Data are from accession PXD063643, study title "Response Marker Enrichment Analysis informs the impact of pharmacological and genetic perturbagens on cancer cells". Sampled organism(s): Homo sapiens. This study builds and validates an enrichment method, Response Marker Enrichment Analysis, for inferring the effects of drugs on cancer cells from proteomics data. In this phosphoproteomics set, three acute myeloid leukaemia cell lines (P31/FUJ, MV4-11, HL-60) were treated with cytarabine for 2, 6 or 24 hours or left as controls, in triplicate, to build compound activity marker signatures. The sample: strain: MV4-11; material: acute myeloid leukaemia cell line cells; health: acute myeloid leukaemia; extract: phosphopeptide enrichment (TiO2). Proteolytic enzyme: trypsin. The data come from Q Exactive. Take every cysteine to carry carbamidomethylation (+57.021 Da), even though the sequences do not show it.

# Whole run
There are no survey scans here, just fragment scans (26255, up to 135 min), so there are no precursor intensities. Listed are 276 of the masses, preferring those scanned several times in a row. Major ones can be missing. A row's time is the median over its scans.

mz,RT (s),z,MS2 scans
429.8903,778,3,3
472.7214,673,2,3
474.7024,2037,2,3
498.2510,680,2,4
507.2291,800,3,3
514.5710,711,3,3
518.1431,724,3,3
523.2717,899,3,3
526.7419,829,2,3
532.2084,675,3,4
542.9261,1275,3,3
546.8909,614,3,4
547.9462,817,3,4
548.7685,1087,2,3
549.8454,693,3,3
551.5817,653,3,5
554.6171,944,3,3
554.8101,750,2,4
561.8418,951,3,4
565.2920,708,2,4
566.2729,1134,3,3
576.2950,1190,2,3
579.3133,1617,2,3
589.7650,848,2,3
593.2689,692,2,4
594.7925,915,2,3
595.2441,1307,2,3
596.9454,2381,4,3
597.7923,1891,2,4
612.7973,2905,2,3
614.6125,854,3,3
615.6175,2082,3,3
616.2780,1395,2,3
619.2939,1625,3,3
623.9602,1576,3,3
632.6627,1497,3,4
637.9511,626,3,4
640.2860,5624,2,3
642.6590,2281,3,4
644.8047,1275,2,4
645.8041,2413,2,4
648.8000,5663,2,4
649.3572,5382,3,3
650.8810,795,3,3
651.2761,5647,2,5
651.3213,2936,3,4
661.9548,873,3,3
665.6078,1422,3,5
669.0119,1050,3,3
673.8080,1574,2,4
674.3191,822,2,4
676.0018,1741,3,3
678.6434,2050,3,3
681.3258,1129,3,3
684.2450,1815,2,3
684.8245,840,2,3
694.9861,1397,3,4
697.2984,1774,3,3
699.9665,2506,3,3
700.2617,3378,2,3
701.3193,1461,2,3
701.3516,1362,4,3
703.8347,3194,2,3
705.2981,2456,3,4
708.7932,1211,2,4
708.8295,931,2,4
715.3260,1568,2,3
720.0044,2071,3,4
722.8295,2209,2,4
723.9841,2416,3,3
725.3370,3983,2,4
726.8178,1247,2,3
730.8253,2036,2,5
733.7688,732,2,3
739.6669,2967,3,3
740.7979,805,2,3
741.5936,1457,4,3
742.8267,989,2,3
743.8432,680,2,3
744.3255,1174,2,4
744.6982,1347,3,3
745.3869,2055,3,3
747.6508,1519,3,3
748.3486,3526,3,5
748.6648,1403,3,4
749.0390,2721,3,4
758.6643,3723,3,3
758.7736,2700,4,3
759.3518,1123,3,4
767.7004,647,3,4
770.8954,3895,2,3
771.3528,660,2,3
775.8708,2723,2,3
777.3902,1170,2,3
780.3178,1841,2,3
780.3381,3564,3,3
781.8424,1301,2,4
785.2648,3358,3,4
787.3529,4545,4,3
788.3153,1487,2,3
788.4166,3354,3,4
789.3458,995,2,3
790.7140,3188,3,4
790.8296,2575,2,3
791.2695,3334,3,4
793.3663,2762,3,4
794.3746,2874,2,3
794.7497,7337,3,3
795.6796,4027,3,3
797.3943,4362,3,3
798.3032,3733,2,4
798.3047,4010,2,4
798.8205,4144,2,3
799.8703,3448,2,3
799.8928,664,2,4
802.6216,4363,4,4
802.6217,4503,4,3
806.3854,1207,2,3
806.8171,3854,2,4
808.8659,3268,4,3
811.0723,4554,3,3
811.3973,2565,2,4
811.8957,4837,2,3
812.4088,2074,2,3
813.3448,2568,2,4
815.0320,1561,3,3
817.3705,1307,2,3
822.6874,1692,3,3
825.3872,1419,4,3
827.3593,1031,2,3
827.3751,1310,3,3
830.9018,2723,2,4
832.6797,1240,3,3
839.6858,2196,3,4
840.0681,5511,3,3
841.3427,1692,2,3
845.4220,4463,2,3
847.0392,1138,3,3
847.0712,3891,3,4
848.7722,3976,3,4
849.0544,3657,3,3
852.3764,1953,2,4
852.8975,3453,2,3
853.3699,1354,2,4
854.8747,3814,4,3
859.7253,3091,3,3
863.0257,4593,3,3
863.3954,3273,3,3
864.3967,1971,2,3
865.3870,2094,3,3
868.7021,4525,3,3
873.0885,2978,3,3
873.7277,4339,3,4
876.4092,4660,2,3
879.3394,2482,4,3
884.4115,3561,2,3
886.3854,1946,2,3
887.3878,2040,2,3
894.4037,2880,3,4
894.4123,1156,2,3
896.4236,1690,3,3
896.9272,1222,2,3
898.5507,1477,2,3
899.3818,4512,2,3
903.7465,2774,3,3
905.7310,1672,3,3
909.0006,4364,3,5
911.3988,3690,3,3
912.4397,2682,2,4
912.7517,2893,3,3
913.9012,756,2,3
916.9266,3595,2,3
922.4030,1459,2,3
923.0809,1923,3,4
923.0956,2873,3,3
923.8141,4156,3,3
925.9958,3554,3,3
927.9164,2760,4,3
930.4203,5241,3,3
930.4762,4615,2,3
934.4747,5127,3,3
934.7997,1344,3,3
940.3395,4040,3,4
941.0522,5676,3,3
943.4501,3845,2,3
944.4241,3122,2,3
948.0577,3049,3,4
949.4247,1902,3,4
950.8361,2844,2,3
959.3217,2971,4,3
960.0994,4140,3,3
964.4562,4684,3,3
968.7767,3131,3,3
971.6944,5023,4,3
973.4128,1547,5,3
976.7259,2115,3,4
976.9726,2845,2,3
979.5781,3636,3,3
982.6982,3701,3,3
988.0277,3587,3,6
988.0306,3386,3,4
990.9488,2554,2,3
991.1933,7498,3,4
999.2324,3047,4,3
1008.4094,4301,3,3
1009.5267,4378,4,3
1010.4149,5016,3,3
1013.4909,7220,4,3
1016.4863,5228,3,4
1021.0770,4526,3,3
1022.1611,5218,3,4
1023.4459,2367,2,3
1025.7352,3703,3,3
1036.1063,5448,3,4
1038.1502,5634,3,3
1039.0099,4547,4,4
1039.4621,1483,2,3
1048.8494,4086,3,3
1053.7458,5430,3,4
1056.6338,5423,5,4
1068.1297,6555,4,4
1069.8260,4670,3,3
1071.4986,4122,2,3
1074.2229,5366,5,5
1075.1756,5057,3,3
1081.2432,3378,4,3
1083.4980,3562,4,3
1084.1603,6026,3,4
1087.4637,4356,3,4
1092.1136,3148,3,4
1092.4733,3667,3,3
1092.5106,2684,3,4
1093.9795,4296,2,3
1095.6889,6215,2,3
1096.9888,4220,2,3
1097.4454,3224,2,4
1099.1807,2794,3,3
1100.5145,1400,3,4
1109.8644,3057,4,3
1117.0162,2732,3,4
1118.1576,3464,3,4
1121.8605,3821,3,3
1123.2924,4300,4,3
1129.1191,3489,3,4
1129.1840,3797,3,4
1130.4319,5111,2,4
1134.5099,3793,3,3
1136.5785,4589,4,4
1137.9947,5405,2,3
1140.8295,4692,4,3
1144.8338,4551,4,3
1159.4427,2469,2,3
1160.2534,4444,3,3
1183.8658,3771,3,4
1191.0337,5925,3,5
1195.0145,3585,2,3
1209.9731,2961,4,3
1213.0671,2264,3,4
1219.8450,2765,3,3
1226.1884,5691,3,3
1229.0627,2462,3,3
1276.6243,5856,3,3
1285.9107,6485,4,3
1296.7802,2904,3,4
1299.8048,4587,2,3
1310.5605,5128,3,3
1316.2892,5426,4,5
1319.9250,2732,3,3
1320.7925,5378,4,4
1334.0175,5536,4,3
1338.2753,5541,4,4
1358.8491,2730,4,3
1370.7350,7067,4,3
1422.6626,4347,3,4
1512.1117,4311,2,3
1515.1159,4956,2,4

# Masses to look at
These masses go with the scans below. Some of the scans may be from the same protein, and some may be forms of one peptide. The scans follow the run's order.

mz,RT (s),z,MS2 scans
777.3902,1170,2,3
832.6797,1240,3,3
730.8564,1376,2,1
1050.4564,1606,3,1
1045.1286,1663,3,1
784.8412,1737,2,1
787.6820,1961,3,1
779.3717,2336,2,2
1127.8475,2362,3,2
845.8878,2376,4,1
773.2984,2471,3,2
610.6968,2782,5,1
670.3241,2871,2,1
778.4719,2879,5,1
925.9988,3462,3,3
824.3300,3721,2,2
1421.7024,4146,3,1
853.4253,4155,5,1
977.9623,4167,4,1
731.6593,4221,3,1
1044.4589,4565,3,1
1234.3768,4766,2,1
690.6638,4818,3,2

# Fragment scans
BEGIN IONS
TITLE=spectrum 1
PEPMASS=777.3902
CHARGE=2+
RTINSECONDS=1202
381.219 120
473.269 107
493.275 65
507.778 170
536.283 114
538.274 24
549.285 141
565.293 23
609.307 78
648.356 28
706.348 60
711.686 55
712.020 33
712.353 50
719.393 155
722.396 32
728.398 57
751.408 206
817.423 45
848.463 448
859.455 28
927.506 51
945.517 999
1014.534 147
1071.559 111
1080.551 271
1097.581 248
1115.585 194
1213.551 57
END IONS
Labelled peaks:
381.219: y3
473.269: y9^2+
507.778: y10-98^2+
536.283: y5-17
565.293: PPPTTA internal
706.348: y13^2+
728.398: precursor-98^2+
751.408: y7
848.463: y8
927.506: y9-18
945.517: y9
1014.534: y10-98
1115.585: y11-98
1213.551: y11
Top candidate: AAVVTS[Phospho]PPPTTAPHK, high
Protein: Alpha-adducin (ADD1, P35611)

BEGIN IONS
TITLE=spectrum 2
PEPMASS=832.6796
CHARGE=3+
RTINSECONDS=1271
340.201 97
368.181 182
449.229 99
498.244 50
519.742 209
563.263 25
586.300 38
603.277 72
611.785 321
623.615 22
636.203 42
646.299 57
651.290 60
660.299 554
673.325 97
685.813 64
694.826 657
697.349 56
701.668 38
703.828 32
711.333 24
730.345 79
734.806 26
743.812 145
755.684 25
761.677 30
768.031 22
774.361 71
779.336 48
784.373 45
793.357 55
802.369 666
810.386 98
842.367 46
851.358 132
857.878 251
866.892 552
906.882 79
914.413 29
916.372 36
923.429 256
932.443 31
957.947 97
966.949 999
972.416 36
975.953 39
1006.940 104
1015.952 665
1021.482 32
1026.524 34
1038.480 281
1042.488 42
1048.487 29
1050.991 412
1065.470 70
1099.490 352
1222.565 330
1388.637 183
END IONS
Labelled peaks:
449.229: y3
519.742: y8^2+
563.263: y9^2+
586.300: y4
603.277: y10-17^2+
611.785: y10^2+
646.299: y11-98^2+
673.325: y5
694.826: y12-98^2+
697.349: b7-98
730.345: y13-98^2+
734.806: y12-18^2+
743.812: y12^2+
779.336: y13^2+
793.357: y6-17
802.369: y15-98^2+
810.386: y6
842.367: y15-18^2+
851.358: y15^2+
866.892: y16-98^2+
906.882: b18-98^2+
923.429: y7-18
966.949: y18-98^2+
972.416: y17^2+
1006.940: y18-18^2+
1015.952: y18^2+
1038.480: y8
1065.470: y19^2+
1222.565: y10
1388.637: y12-98
Top candidate: AQS[Phospho]VSLEGSAPS[Phospho]PSPMHSHHHR, high
Protein: RAS guanyl-releasing protein 2 (RASGRP2, Q7LDG7)

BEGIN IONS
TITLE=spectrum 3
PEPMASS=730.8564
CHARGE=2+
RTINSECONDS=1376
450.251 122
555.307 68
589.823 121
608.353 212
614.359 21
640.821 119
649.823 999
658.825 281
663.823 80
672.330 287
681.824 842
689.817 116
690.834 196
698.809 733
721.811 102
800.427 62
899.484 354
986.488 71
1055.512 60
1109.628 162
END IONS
Labelled peaks:
450.251: y9^2+
555.307: y11^2+
589.823: y12-98^2+
608.353: y6
899.484: y9
1109.628: y11
Top candidate: SPS[Phospho]PLPGHPPAPAR, medium; alternatively S[Phospho]PSPLPGHPPAPAR, very low
Protein: Microtubule-associated serine/threonine-protein kinase 3 (MAST3, O60307)

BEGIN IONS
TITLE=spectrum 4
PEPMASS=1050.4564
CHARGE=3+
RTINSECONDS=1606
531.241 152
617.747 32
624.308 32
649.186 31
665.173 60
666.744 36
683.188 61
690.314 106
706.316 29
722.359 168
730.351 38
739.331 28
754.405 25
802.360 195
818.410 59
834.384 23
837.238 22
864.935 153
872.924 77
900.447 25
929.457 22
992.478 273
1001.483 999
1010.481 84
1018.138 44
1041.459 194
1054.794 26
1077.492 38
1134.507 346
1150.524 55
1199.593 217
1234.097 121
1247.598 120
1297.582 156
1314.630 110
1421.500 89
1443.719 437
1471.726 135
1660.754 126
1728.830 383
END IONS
Labelled peaks:
624.308: y12^2+
665.173: b6-18
666.744: b14-18^2+
683.188: b6
690.314: y6
722.359: y14^2+
818.410: y7
864.935: y17^2+
900.447: y18^2+
1077.492: y10
1134.507: y11
1234.097: y26^2+
1247.598: y12
1443.719: y14
Top candidate: SHM[Oxidation]S[Phospho]GSPGPGGSNTAPSTPVIGGSDKPGMEEK, very low; alternatively SHM[Oxidation]SGS[Phospho]PGPGGSNTAPSTPVIGGSDKPGMEEK, very low; alternatively S[Phospho]HM[Oxidation]SGSPGPGGSNTAPSTPVIGGSDKPGMEEK, very low
Protein: Extended synaptotagmin-2 (ESYT2, A0FGR8)

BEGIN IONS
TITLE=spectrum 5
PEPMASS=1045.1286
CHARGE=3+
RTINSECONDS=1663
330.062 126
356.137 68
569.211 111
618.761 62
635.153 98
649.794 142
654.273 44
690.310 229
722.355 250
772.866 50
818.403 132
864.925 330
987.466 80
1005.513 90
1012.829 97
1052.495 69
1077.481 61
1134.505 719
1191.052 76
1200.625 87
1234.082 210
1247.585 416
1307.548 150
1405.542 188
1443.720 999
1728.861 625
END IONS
Labelled peaks:
356.137: b3
569.211: b6-98
618.761: b14-98^2+
654.273: b15-98^2+
690.310: y6
722.355: y14^2+
818.403: y7
864.925: y17^2+
1077.481: y10
1134.505: y11
1234.082: y26^2+
1247.585: y12
1307.548: b15-98
1443.720: y14
1728.861: y17
Top candidate: SHMSGS[Phospho]PGPGGSNTAPSTPVIGGSDKPGMEEK, medium; alternatively SHMS[Phospho]GSPGPGGSNTAPSTPVIGGSDKPGMEEK, very low
Protein: Extended synaptotagmin-2 (ESYT2, A0FGR8)

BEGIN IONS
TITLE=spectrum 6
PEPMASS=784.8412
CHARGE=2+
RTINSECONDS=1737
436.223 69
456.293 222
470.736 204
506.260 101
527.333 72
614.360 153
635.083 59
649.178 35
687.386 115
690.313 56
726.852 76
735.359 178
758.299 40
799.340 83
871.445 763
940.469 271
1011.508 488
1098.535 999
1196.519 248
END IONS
Labelled peaks:
436.223: y8^2+
456.293: y4
470.736: y9-98^2+
506.260: y10-98^2+
527.333: y5
614.360: y6
690.313: y13-17^2+
871.445: y8
940.469: y9-98
1011.508: y10-98
1098.535: y11-98
1196.519: y11
Top candidate: GDTVSAS[Phospho]PCSAPLAR, high
Protein: Superkiller complex protein 2 (SKIC2, Q15477)

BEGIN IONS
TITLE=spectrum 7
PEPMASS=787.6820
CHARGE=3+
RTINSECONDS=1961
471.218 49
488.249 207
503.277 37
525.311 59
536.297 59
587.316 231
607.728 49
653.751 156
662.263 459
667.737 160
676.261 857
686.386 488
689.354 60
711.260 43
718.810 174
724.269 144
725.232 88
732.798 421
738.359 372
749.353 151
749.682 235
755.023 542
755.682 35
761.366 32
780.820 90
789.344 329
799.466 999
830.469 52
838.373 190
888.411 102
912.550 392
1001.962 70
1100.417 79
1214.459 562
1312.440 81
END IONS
Labelled peaks:
471.218: y4-17
488.249: y4
525.311: y9^2+
587.316: y5
607.728: b10-98^2+
676.261: b11-98^2+
686.386: y6
732.798: b12-98^2+
755.023: precursor-98^3+
789.344: b13-98^2+
799.466: y7
888.411: b15-98^2+
912.550: y8
1100.417: b9-98
1214.459: b10-98
1312.440: b10
Top candidate: S[Phospho]EDEERENENHLLVVPESR, fairly high
Protein: Cyclin-dependent kinase 11A (CDK11A, Q9UQ88) (or a close relative)

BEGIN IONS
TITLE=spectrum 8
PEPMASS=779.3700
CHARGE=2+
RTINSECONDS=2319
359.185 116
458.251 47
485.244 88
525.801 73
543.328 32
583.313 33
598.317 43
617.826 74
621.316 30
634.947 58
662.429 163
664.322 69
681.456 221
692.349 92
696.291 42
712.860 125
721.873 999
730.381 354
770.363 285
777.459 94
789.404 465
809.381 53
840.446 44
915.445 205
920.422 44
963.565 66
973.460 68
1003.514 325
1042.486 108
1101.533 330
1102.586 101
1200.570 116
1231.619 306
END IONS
Labelled peaks:
525.801: y9^2+
583.313: y10^2+
617.826: y11-98^2+
662.429: y5
730.381: precursor-98^2+
770.363: precursor-18^2+
777.459: y6
963.565: y8
Top candidate: QPS[Phospho]DSSVDKFVLR, fairly high
Protein: Huntingtin (HTT, P42858)

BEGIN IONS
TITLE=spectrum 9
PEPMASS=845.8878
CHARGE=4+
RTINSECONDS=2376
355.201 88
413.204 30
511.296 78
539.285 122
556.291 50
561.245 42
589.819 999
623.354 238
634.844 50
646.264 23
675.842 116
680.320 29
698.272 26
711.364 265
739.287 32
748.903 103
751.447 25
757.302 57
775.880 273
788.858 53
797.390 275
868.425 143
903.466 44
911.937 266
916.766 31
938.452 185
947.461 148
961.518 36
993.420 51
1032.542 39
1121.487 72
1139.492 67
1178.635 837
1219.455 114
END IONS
Labelled peaks:
556.291: PGCLK internal
589.819: y10^2+
623.354: y5
675.842: y12^2+
711.364: y13^2+
751.447: y6
775.880: y14^2+
868.425: y16^2+
911.937: y17^2+
938.452: y18-18^2+
947.461: y18^2+
1178.635: y10
Top candidate: GVPNGIPAEDS[Phospho]EQLASGQEAGDPGCLKPLHEK, fairly high
Protein: Integrin alpha-L (ITGAL, P20701)

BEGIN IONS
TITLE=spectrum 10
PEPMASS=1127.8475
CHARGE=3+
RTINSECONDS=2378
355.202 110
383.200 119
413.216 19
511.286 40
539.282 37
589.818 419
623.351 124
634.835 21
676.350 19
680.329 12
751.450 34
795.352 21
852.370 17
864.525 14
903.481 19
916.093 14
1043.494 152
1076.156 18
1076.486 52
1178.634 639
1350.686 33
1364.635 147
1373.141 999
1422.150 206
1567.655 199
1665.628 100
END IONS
Against scan 9, the neutral mass is about 1.00 Da heavier. Shared peaks include that scan's y5, y6, y10 and y10^2+.
Labelled peaks:
413.216: y3
511.286: a6
539.282: b6
589.818: y10^2+
623.351: y5
751.450: y6
864.525: y7
1178.634: y10
1350.686: y12
1373.141: y26-98^2+
1422.150: y26^2+
Top candidate: GVPN[Deamidated]GIPAEDS[Phospho]EQLASGQEAGDPGCLKPLHEK, low
Protein: Integrin alpha-L (ITGAL, P20701), if the peptide is right

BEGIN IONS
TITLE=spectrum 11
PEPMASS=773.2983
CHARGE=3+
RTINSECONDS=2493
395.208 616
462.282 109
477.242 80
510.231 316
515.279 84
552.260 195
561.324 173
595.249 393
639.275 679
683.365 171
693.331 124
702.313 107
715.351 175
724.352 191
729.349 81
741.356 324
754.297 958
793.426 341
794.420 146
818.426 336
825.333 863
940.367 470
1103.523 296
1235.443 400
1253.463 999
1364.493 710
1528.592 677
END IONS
Labelled peaks:
395.208: y3
477.242: b4
510.231: y4
639.275: y5
754.297: y6
825.333: y7
940.367: y8
1253.463: y11-98
1528.592: y13-98
Top candidate: VVDYSQFQES[Phospho]DDADEDYGR, fairly high
Protein: Nuclear ubiquitous casein and cyclin-dependent kinase substrate 1 (NUCKS1, Q9H1E3)

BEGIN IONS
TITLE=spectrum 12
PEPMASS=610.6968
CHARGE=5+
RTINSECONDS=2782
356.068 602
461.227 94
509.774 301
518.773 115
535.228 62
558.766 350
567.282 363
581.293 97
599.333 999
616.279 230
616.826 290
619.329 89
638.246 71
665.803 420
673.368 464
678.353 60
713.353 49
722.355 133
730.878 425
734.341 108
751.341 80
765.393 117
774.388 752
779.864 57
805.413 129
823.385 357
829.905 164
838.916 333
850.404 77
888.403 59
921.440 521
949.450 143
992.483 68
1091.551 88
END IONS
Labelled peaks:
509.774: y9-98^2+
558.766: y9^2+
567.282: y10-98^2+
599.333: y5
616.279: y10^2+
616.826: y11-98^2+
665.803: y11^2+
673.368: y12-98^2+
713.353: y12-18^2+
722.355: y12^2+
730.878: y13-98^2+
774.388: y14-98^2+
779.864: y13^2+
805.413: y7-98
823.385: y14^2+
838.916: y15-98^2+
Top candidate: LGIAVIHGEAQDAESDLVDGRHS[Phospho]PPMVR, fairly high
Protein: Phosphoribosyl pyrophosphate synthase-associated protein 2 (PRPSAP2, O60256)

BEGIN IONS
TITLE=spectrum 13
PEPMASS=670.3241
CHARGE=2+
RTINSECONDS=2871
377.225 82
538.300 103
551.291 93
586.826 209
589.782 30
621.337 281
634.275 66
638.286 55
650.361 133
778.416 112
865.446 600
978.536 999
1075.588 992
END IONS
Labelled peaks:
377.225: b4-98
538.300: y9^2+
551.291: y4
586.826: y10^2+
621.337: precursor-98^2+
650.361: y5
778.416: y6
865.446: y7
978.536: y8
1075.588: y9
Top candidate: S[Phospho]PPLSQVFQTR, high
Protein: Eukaryotic translation initiation factor 4E transporter (EIF4ENIF1, Q9NRA8)

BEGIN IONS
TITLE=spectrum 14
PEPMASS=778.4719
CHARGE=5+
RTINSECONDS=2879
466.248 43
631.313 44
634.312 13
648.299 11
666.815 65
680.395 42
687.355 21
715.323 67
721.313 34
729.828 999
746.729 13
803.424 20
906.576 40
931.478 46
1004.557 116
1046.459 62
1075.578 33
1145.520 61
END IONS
Labelled peaks: none
Top candidate: no peptide assigned

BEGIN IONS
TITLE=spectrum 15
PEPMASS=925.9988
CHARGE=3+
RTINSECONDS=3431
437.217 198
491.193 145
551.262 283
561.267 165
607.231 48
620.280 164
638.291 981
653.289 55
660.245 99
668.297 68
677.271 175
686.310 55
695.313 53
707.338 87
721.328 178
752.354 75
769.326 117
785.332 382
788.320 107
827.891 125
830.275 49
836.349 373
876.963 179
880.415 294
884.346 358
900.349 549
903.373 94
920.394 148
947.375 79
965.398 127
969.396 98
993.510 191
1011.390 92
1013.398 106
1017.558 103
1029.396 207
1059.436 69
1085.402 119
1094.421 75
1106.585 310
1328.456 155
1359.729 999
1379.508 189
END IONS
Labelled peaks: none
Top candidate: none found

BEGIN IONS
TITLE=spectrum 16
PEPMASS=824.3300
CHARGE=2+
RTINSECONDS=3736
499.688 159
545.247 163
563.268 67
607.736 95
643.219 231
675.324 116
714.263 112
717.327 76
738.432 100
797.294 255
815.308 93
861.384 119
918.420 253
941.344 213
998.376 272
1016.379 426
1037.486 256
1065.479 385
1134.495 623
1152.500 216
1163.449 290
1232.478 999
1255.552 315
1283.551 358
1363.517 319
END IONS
Labelled peaks: none
Top candidate: none found

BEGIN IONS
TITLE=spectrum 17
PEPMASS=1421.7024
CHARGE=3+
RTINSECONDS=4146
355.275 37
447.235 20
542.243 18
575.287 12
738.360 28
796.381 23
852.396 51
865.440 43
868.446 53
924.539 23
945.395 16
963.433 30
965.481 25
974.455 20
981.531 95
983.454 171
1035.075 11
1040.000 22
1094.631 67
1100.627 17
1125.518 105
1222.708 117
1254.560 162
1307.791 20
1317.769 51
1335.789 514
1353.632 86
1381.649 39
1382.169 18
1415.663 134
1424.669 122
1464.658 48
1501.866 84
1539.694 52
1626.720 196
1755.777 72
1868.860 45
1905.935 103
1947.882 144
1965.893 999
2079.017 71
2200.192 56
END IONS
Labelled peaks:
355.275: b3
447.235: y3
542.243: PLESD internal
575.287: y4
738.360: y5
852.396: y6
924.539: b8
965.481: y7
974.455: y16-18^2+
983.454: y16^2+
1040.000: y17^2+
1094.631: b10
1100.627: b21-98^2+
1125.518: y8
1222.708: b11
1254.560: y9
1307.791: a12
1317.769: b12-18
1335.789: b12
1353.632: y10
1415.663: y25-98^2+
1424.669: y11
1464.658: y25^2+
1501.866: b14-98
1539.694: y12
1626.720: y13
1755.777: y14
1868.860: y15
1905.935: y34-98^2+
1947.882: y16-18
1965.893: y16
2079.017: y17
2200.192: b21-98
Top candidate: KIIPTLEEGLQLPS[Phospho]PTATSQLPLESDAVECLNYQHYK, medium; alternatively KIIPTLEEGLQLPSPTATS[Phospho]QLPLESDAVECLNYQHYK, very low; alternatively KIIPTLEEGLQLPSPTAT[Phospho]SQLPLESDAVECLNYQHYK, very low
Protein: Heterogeneous nuclear ribonucleoprotein K (HNRNPK, P61978)

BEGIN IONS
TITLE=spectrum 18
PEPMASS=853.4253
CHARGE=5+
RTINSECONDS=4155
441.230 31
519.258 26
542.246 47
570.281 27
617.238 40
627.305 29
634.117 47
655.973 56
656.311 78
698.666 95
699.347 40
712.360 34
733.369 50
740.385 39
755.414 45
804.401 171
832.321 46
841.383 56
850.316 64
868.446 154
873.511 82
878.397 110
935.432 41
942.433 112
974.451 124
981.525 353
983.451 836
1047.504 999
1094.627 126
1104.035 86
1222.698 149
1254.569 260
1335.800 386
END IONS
Labelled peaks:
519.258: LNYQ internal
542.246: PLESD internal
570.281: PTLEE internal
627.305: PTLEEG internal
655.973: y16^3+
656.311: y16^3+ 13C
878.397: y14^2+
974.451: y16-18^2+
983.451: y16^2+
1094.627: b10
1104.035: y18^2+
1222.698: b11
1254.569: y9
1335.800: b12
Top candidate: KIIPTLEEGLQLPS[Phospho]PTATSQLPLESDAVECLNYQHYK, low; alternatively KIIPTLEEGLQLPSPTATS[Phospho]QLPLESDAVECLNYQHYK, very low; alternatively KIIPTLEEGLQLPSPT[Phospho]ATSQLPLESDAVECLNYQHYK, very low
Protein: Heterogeneous nuclear ribonucleoprotein K (HNRNPK, P61978), if the peptide is right

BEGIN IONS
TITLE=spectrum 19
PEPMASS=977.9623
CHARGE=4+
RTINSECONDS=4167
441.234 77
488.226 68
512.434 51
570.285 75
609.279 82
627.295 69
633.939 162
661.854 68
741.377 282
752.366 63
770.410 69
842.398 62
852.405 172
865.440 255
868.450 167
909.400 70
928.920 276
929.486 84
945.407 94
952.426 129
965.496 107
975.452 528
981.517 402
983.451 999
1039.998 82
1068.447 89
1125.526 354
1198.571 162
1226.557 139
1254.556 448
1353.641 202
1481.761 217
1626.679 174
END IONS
Labelled peaks:
441.234: b4
570.285: b5
609.279: b6-18
627.295: b6
852.405: y6
868.450: b8
965.496: y7
981.517: b9
983.451: y16^2+
1039.998: y17^2+
1125.526: y8
1254.556: y9
1353.641: y10
Top candidate: PTLEEGLQLPS[Phospho]PTATSQLPLESDAVECLNYQHYK, medium; alternatively PTLEEGLQLPSPTATS[Phospho]QLPLESDAVECLNYQHYK, very low; alternatively PTLEEGLQLPSPT[Phospho]ATSQLPLESDAVECLNYQHYK, very low; alternatively PTLEEGLQLPSPTAT[Phospho]SQLPLESDAVECLNYQHYK, very low
Protein: Heterogeneous nuclear ribonucleoprotein K (HNRNPK, P61978)

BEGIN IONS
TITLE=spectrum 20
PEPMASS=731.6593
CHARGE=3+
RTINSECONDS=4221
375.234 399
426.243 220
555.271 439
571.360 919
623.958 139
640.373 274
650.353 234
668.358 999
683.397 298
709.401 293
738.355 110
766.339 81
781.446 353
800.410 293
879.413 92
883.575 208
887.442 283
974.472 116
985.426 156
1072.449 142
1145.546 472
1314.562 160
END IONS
Labelled peaks:
375.234: y3
426.243: b5-98
555.271: b6-98
571.360: y5
640.373: y6-98
668.358: b7-98
738.355: y6
766.339: b7
781.446: b8-98
800.410: y7-98
879.413: b8
887.442: y8-98
974.472: y9-98
985.426: y8
1072.449: y9
1145.546: y12-98
1314.562: y13
Top candidate: S[Phospho]GSIVELIAGGGSSCS[Phospho]PVLSR, medium; alternatively SGS[Phospho]IVELIAGGGSSCS[Phospho]PVLSR, very low
Protein: Huntingtin (HTT, P42858)

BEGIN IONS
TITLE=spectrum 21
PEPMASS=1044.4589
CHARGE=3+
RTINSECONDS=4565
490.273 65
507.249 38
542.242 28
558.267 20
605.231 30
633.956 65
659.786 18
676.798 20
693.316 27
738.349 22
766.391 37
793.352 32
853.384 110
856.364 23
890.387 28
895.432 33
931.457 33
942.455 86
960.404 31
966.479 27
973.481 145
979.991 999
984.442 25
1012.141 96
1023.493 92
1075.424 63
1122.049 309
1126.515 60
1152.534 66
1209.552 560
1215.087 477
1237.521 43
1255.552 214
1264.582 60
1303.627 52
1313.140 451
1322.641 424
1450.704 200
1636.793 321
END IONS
Labelled peaks:
490.273: y4
507.249: b6-98
605.231: b6
693.316: b8-98
766.391: y6
895.432: y7
931.457: y15^2+
979.991: y16^2+
1023.493: y8
1122.049: y20-98^2+
1152.534: y9
1209.552: y10
1215.087: y22-98^2+
1255.552: y22-17^2+
1313.140: y24-98^2+
1322.641: y11
1450.704: y12
1636.793: y13
Top candidate: S[Phospho]PGSPVGEGTGS[Phospho]PPKWQIGEQEFEALMR, low; alternatively SPGS[Phospho]PVGEGTGS[Phospho]PPKWQIGEQEFEALMR, low; alternatively S[Phospho]PGSPVGEGT[Phospho]GSPPKWQIGEQEFEALMR, very low; alternatively SPGS[Phospho]PVGEGT[Phospho]GSPPKWQIGEQEFEALMR, very low
Protein: Alpha-adducin (ADD1, P35611)

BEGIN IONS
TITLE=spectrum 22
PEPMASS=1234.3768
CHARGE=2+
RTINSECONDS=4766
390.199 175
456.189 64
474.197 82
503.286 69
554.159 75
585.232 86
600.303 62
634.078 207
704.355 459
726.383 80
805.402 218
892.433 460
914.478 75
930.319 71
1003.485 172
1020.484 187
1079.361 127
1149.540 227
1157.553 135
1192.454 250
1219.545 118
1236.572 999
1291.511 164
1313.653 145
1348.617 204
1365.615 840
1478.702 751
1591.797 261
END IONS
Labelled peaks: none
Top candidate: no confident match

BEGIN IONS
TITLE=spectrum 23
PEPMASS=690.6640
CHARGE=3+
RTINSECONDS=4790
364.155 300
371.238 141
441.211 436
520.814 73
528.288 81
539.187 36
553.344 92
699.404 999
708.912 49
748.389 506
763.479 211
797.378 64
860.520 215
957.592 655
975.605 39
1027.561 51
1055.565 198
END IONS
Labelled peaks:
364.155: b3
371.238: y3
528.288: y9^2+
539.187: PPYT[Phospho] internal
553.344: y5-98
748.389: y13-98^2+
763.479: y7-98
797.378: y13^2+
957.592: y9-98
1055.565: y9
Top candidate: SFELPPYT[Phospho]PPPILS[Phospho]PVR, medium; alternatively SFELPPY[Phospho]TPPPILS[Phospho]PVR, very low
Protein: Mitotic deacetylase-associated SANT domain protein (MIDEAS, Q6PJG2)

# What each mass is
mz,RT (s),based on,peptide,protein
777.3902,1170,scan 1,AAVVTS[Phospho]PPPTTAPHK,ADD1
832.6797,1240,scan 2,AQS[Phospho]VSLEGSAPS[Phospho]PSPMHSHHHR,RASGRP2
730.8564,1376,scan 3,SPS[Phospho]PLPGHPPAPAR (site uncertain),MAST3
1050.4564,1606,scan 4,SHM[Oxidation]S[Phospho]GSPGPGGSNTAPSTPVIGGSDKPGMEEK (site uncertain),ESYT2
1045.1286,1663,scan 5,SHMSGS[Phospho]PGPGGSNTAPSTPVIGGSDKPGMEEK (site uncertain),ESYT2
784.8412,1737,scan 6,GDTVSAS[Phospho]PCSAPLAR,SKIC2
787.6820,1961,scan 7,S[Phospho]EDEERENENHLLVVPESR,CDK11A (or a close relative)
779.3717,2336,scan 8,QPS[Phospho]DSSVDKFVLR,HTT
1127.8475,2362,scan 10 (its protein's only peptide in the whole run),GVPN[Deamidated]GIPAEDS[Phospho]EQLASGQEAGDPGCLKPLHEK (uncertain),"ITGAL, if the peptide is right (rests on one peptide)"
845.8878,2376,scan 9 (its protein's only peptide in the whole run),GVPNGIPAEDS[Phospho]EQLASGQEAGDPGCLKPLHEK,ITGAL (rests on one peptide)
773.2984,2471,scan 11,VVDYSQFQES[Phospho]DDADEDYGR,NUCKS1
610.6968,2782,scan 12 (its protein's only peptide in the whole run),LGIAVIHGEAQDAESDLVDGRHS[Phospho]PPMVR,PRPSAP2 (rests on one peptide)
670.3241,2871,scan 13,S[Phospho]PPLSQVFQTR,EIF4ENIF1
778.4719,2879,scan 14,unlabelled,-
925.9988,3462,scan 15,unlabelled,-
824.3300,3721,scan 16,unlabelled,-
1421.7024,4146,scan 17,KIIPTLEEGLQLPS[Phospho]PTATSQLPLESDAVECLNYQHYK (site uncertain),HNRNPK
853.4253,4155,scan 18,KIIPTLEEGLQLPS[Phospho]PTATSQLPLESDAVECLNYQHYK (only a guess),"HNRNPK, if the peptide is right"
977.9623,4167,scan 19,PTLEEGLQLPS[Phospho]PTATSQLPLESDAVECLNYQHYK (site uncertain),HNRNPK
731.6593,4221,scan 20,S[Phospho]GSIVELIAGGGSSCS[Phospho]PVLSR (site uncertain),HTT
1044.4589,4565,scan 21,S[Phospho]PGSPVGEGTGS[Phospho]PPKWQIGEQEFEALMR (site uncertain),ADD1
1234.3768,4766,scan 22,unlabelled,-
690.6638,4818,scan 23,SFELPPYT[Phospho]PPPILS[Phospho]PVR (site uncertain),MIDEAS

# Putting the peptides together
- Scans 1 and 21: 2 peptides of Alpha-adducin (ADD1, P35611). These scans cover residues 7-21 and 355-382 of its 737 residues.
- Scans 8 and 20: 2 peptides of Huntingtin (HTT, P42858). These scans cover residues 417-437 and 638-650 of its 3142 residues.
- Scans 17 and 19: 2 peptides of Heterogeneous nuclear ribonucleoprotein K (HNRNPK, P61978). These scans cover residues 103-139 of its 463 residues. Scan 18 may belong here too.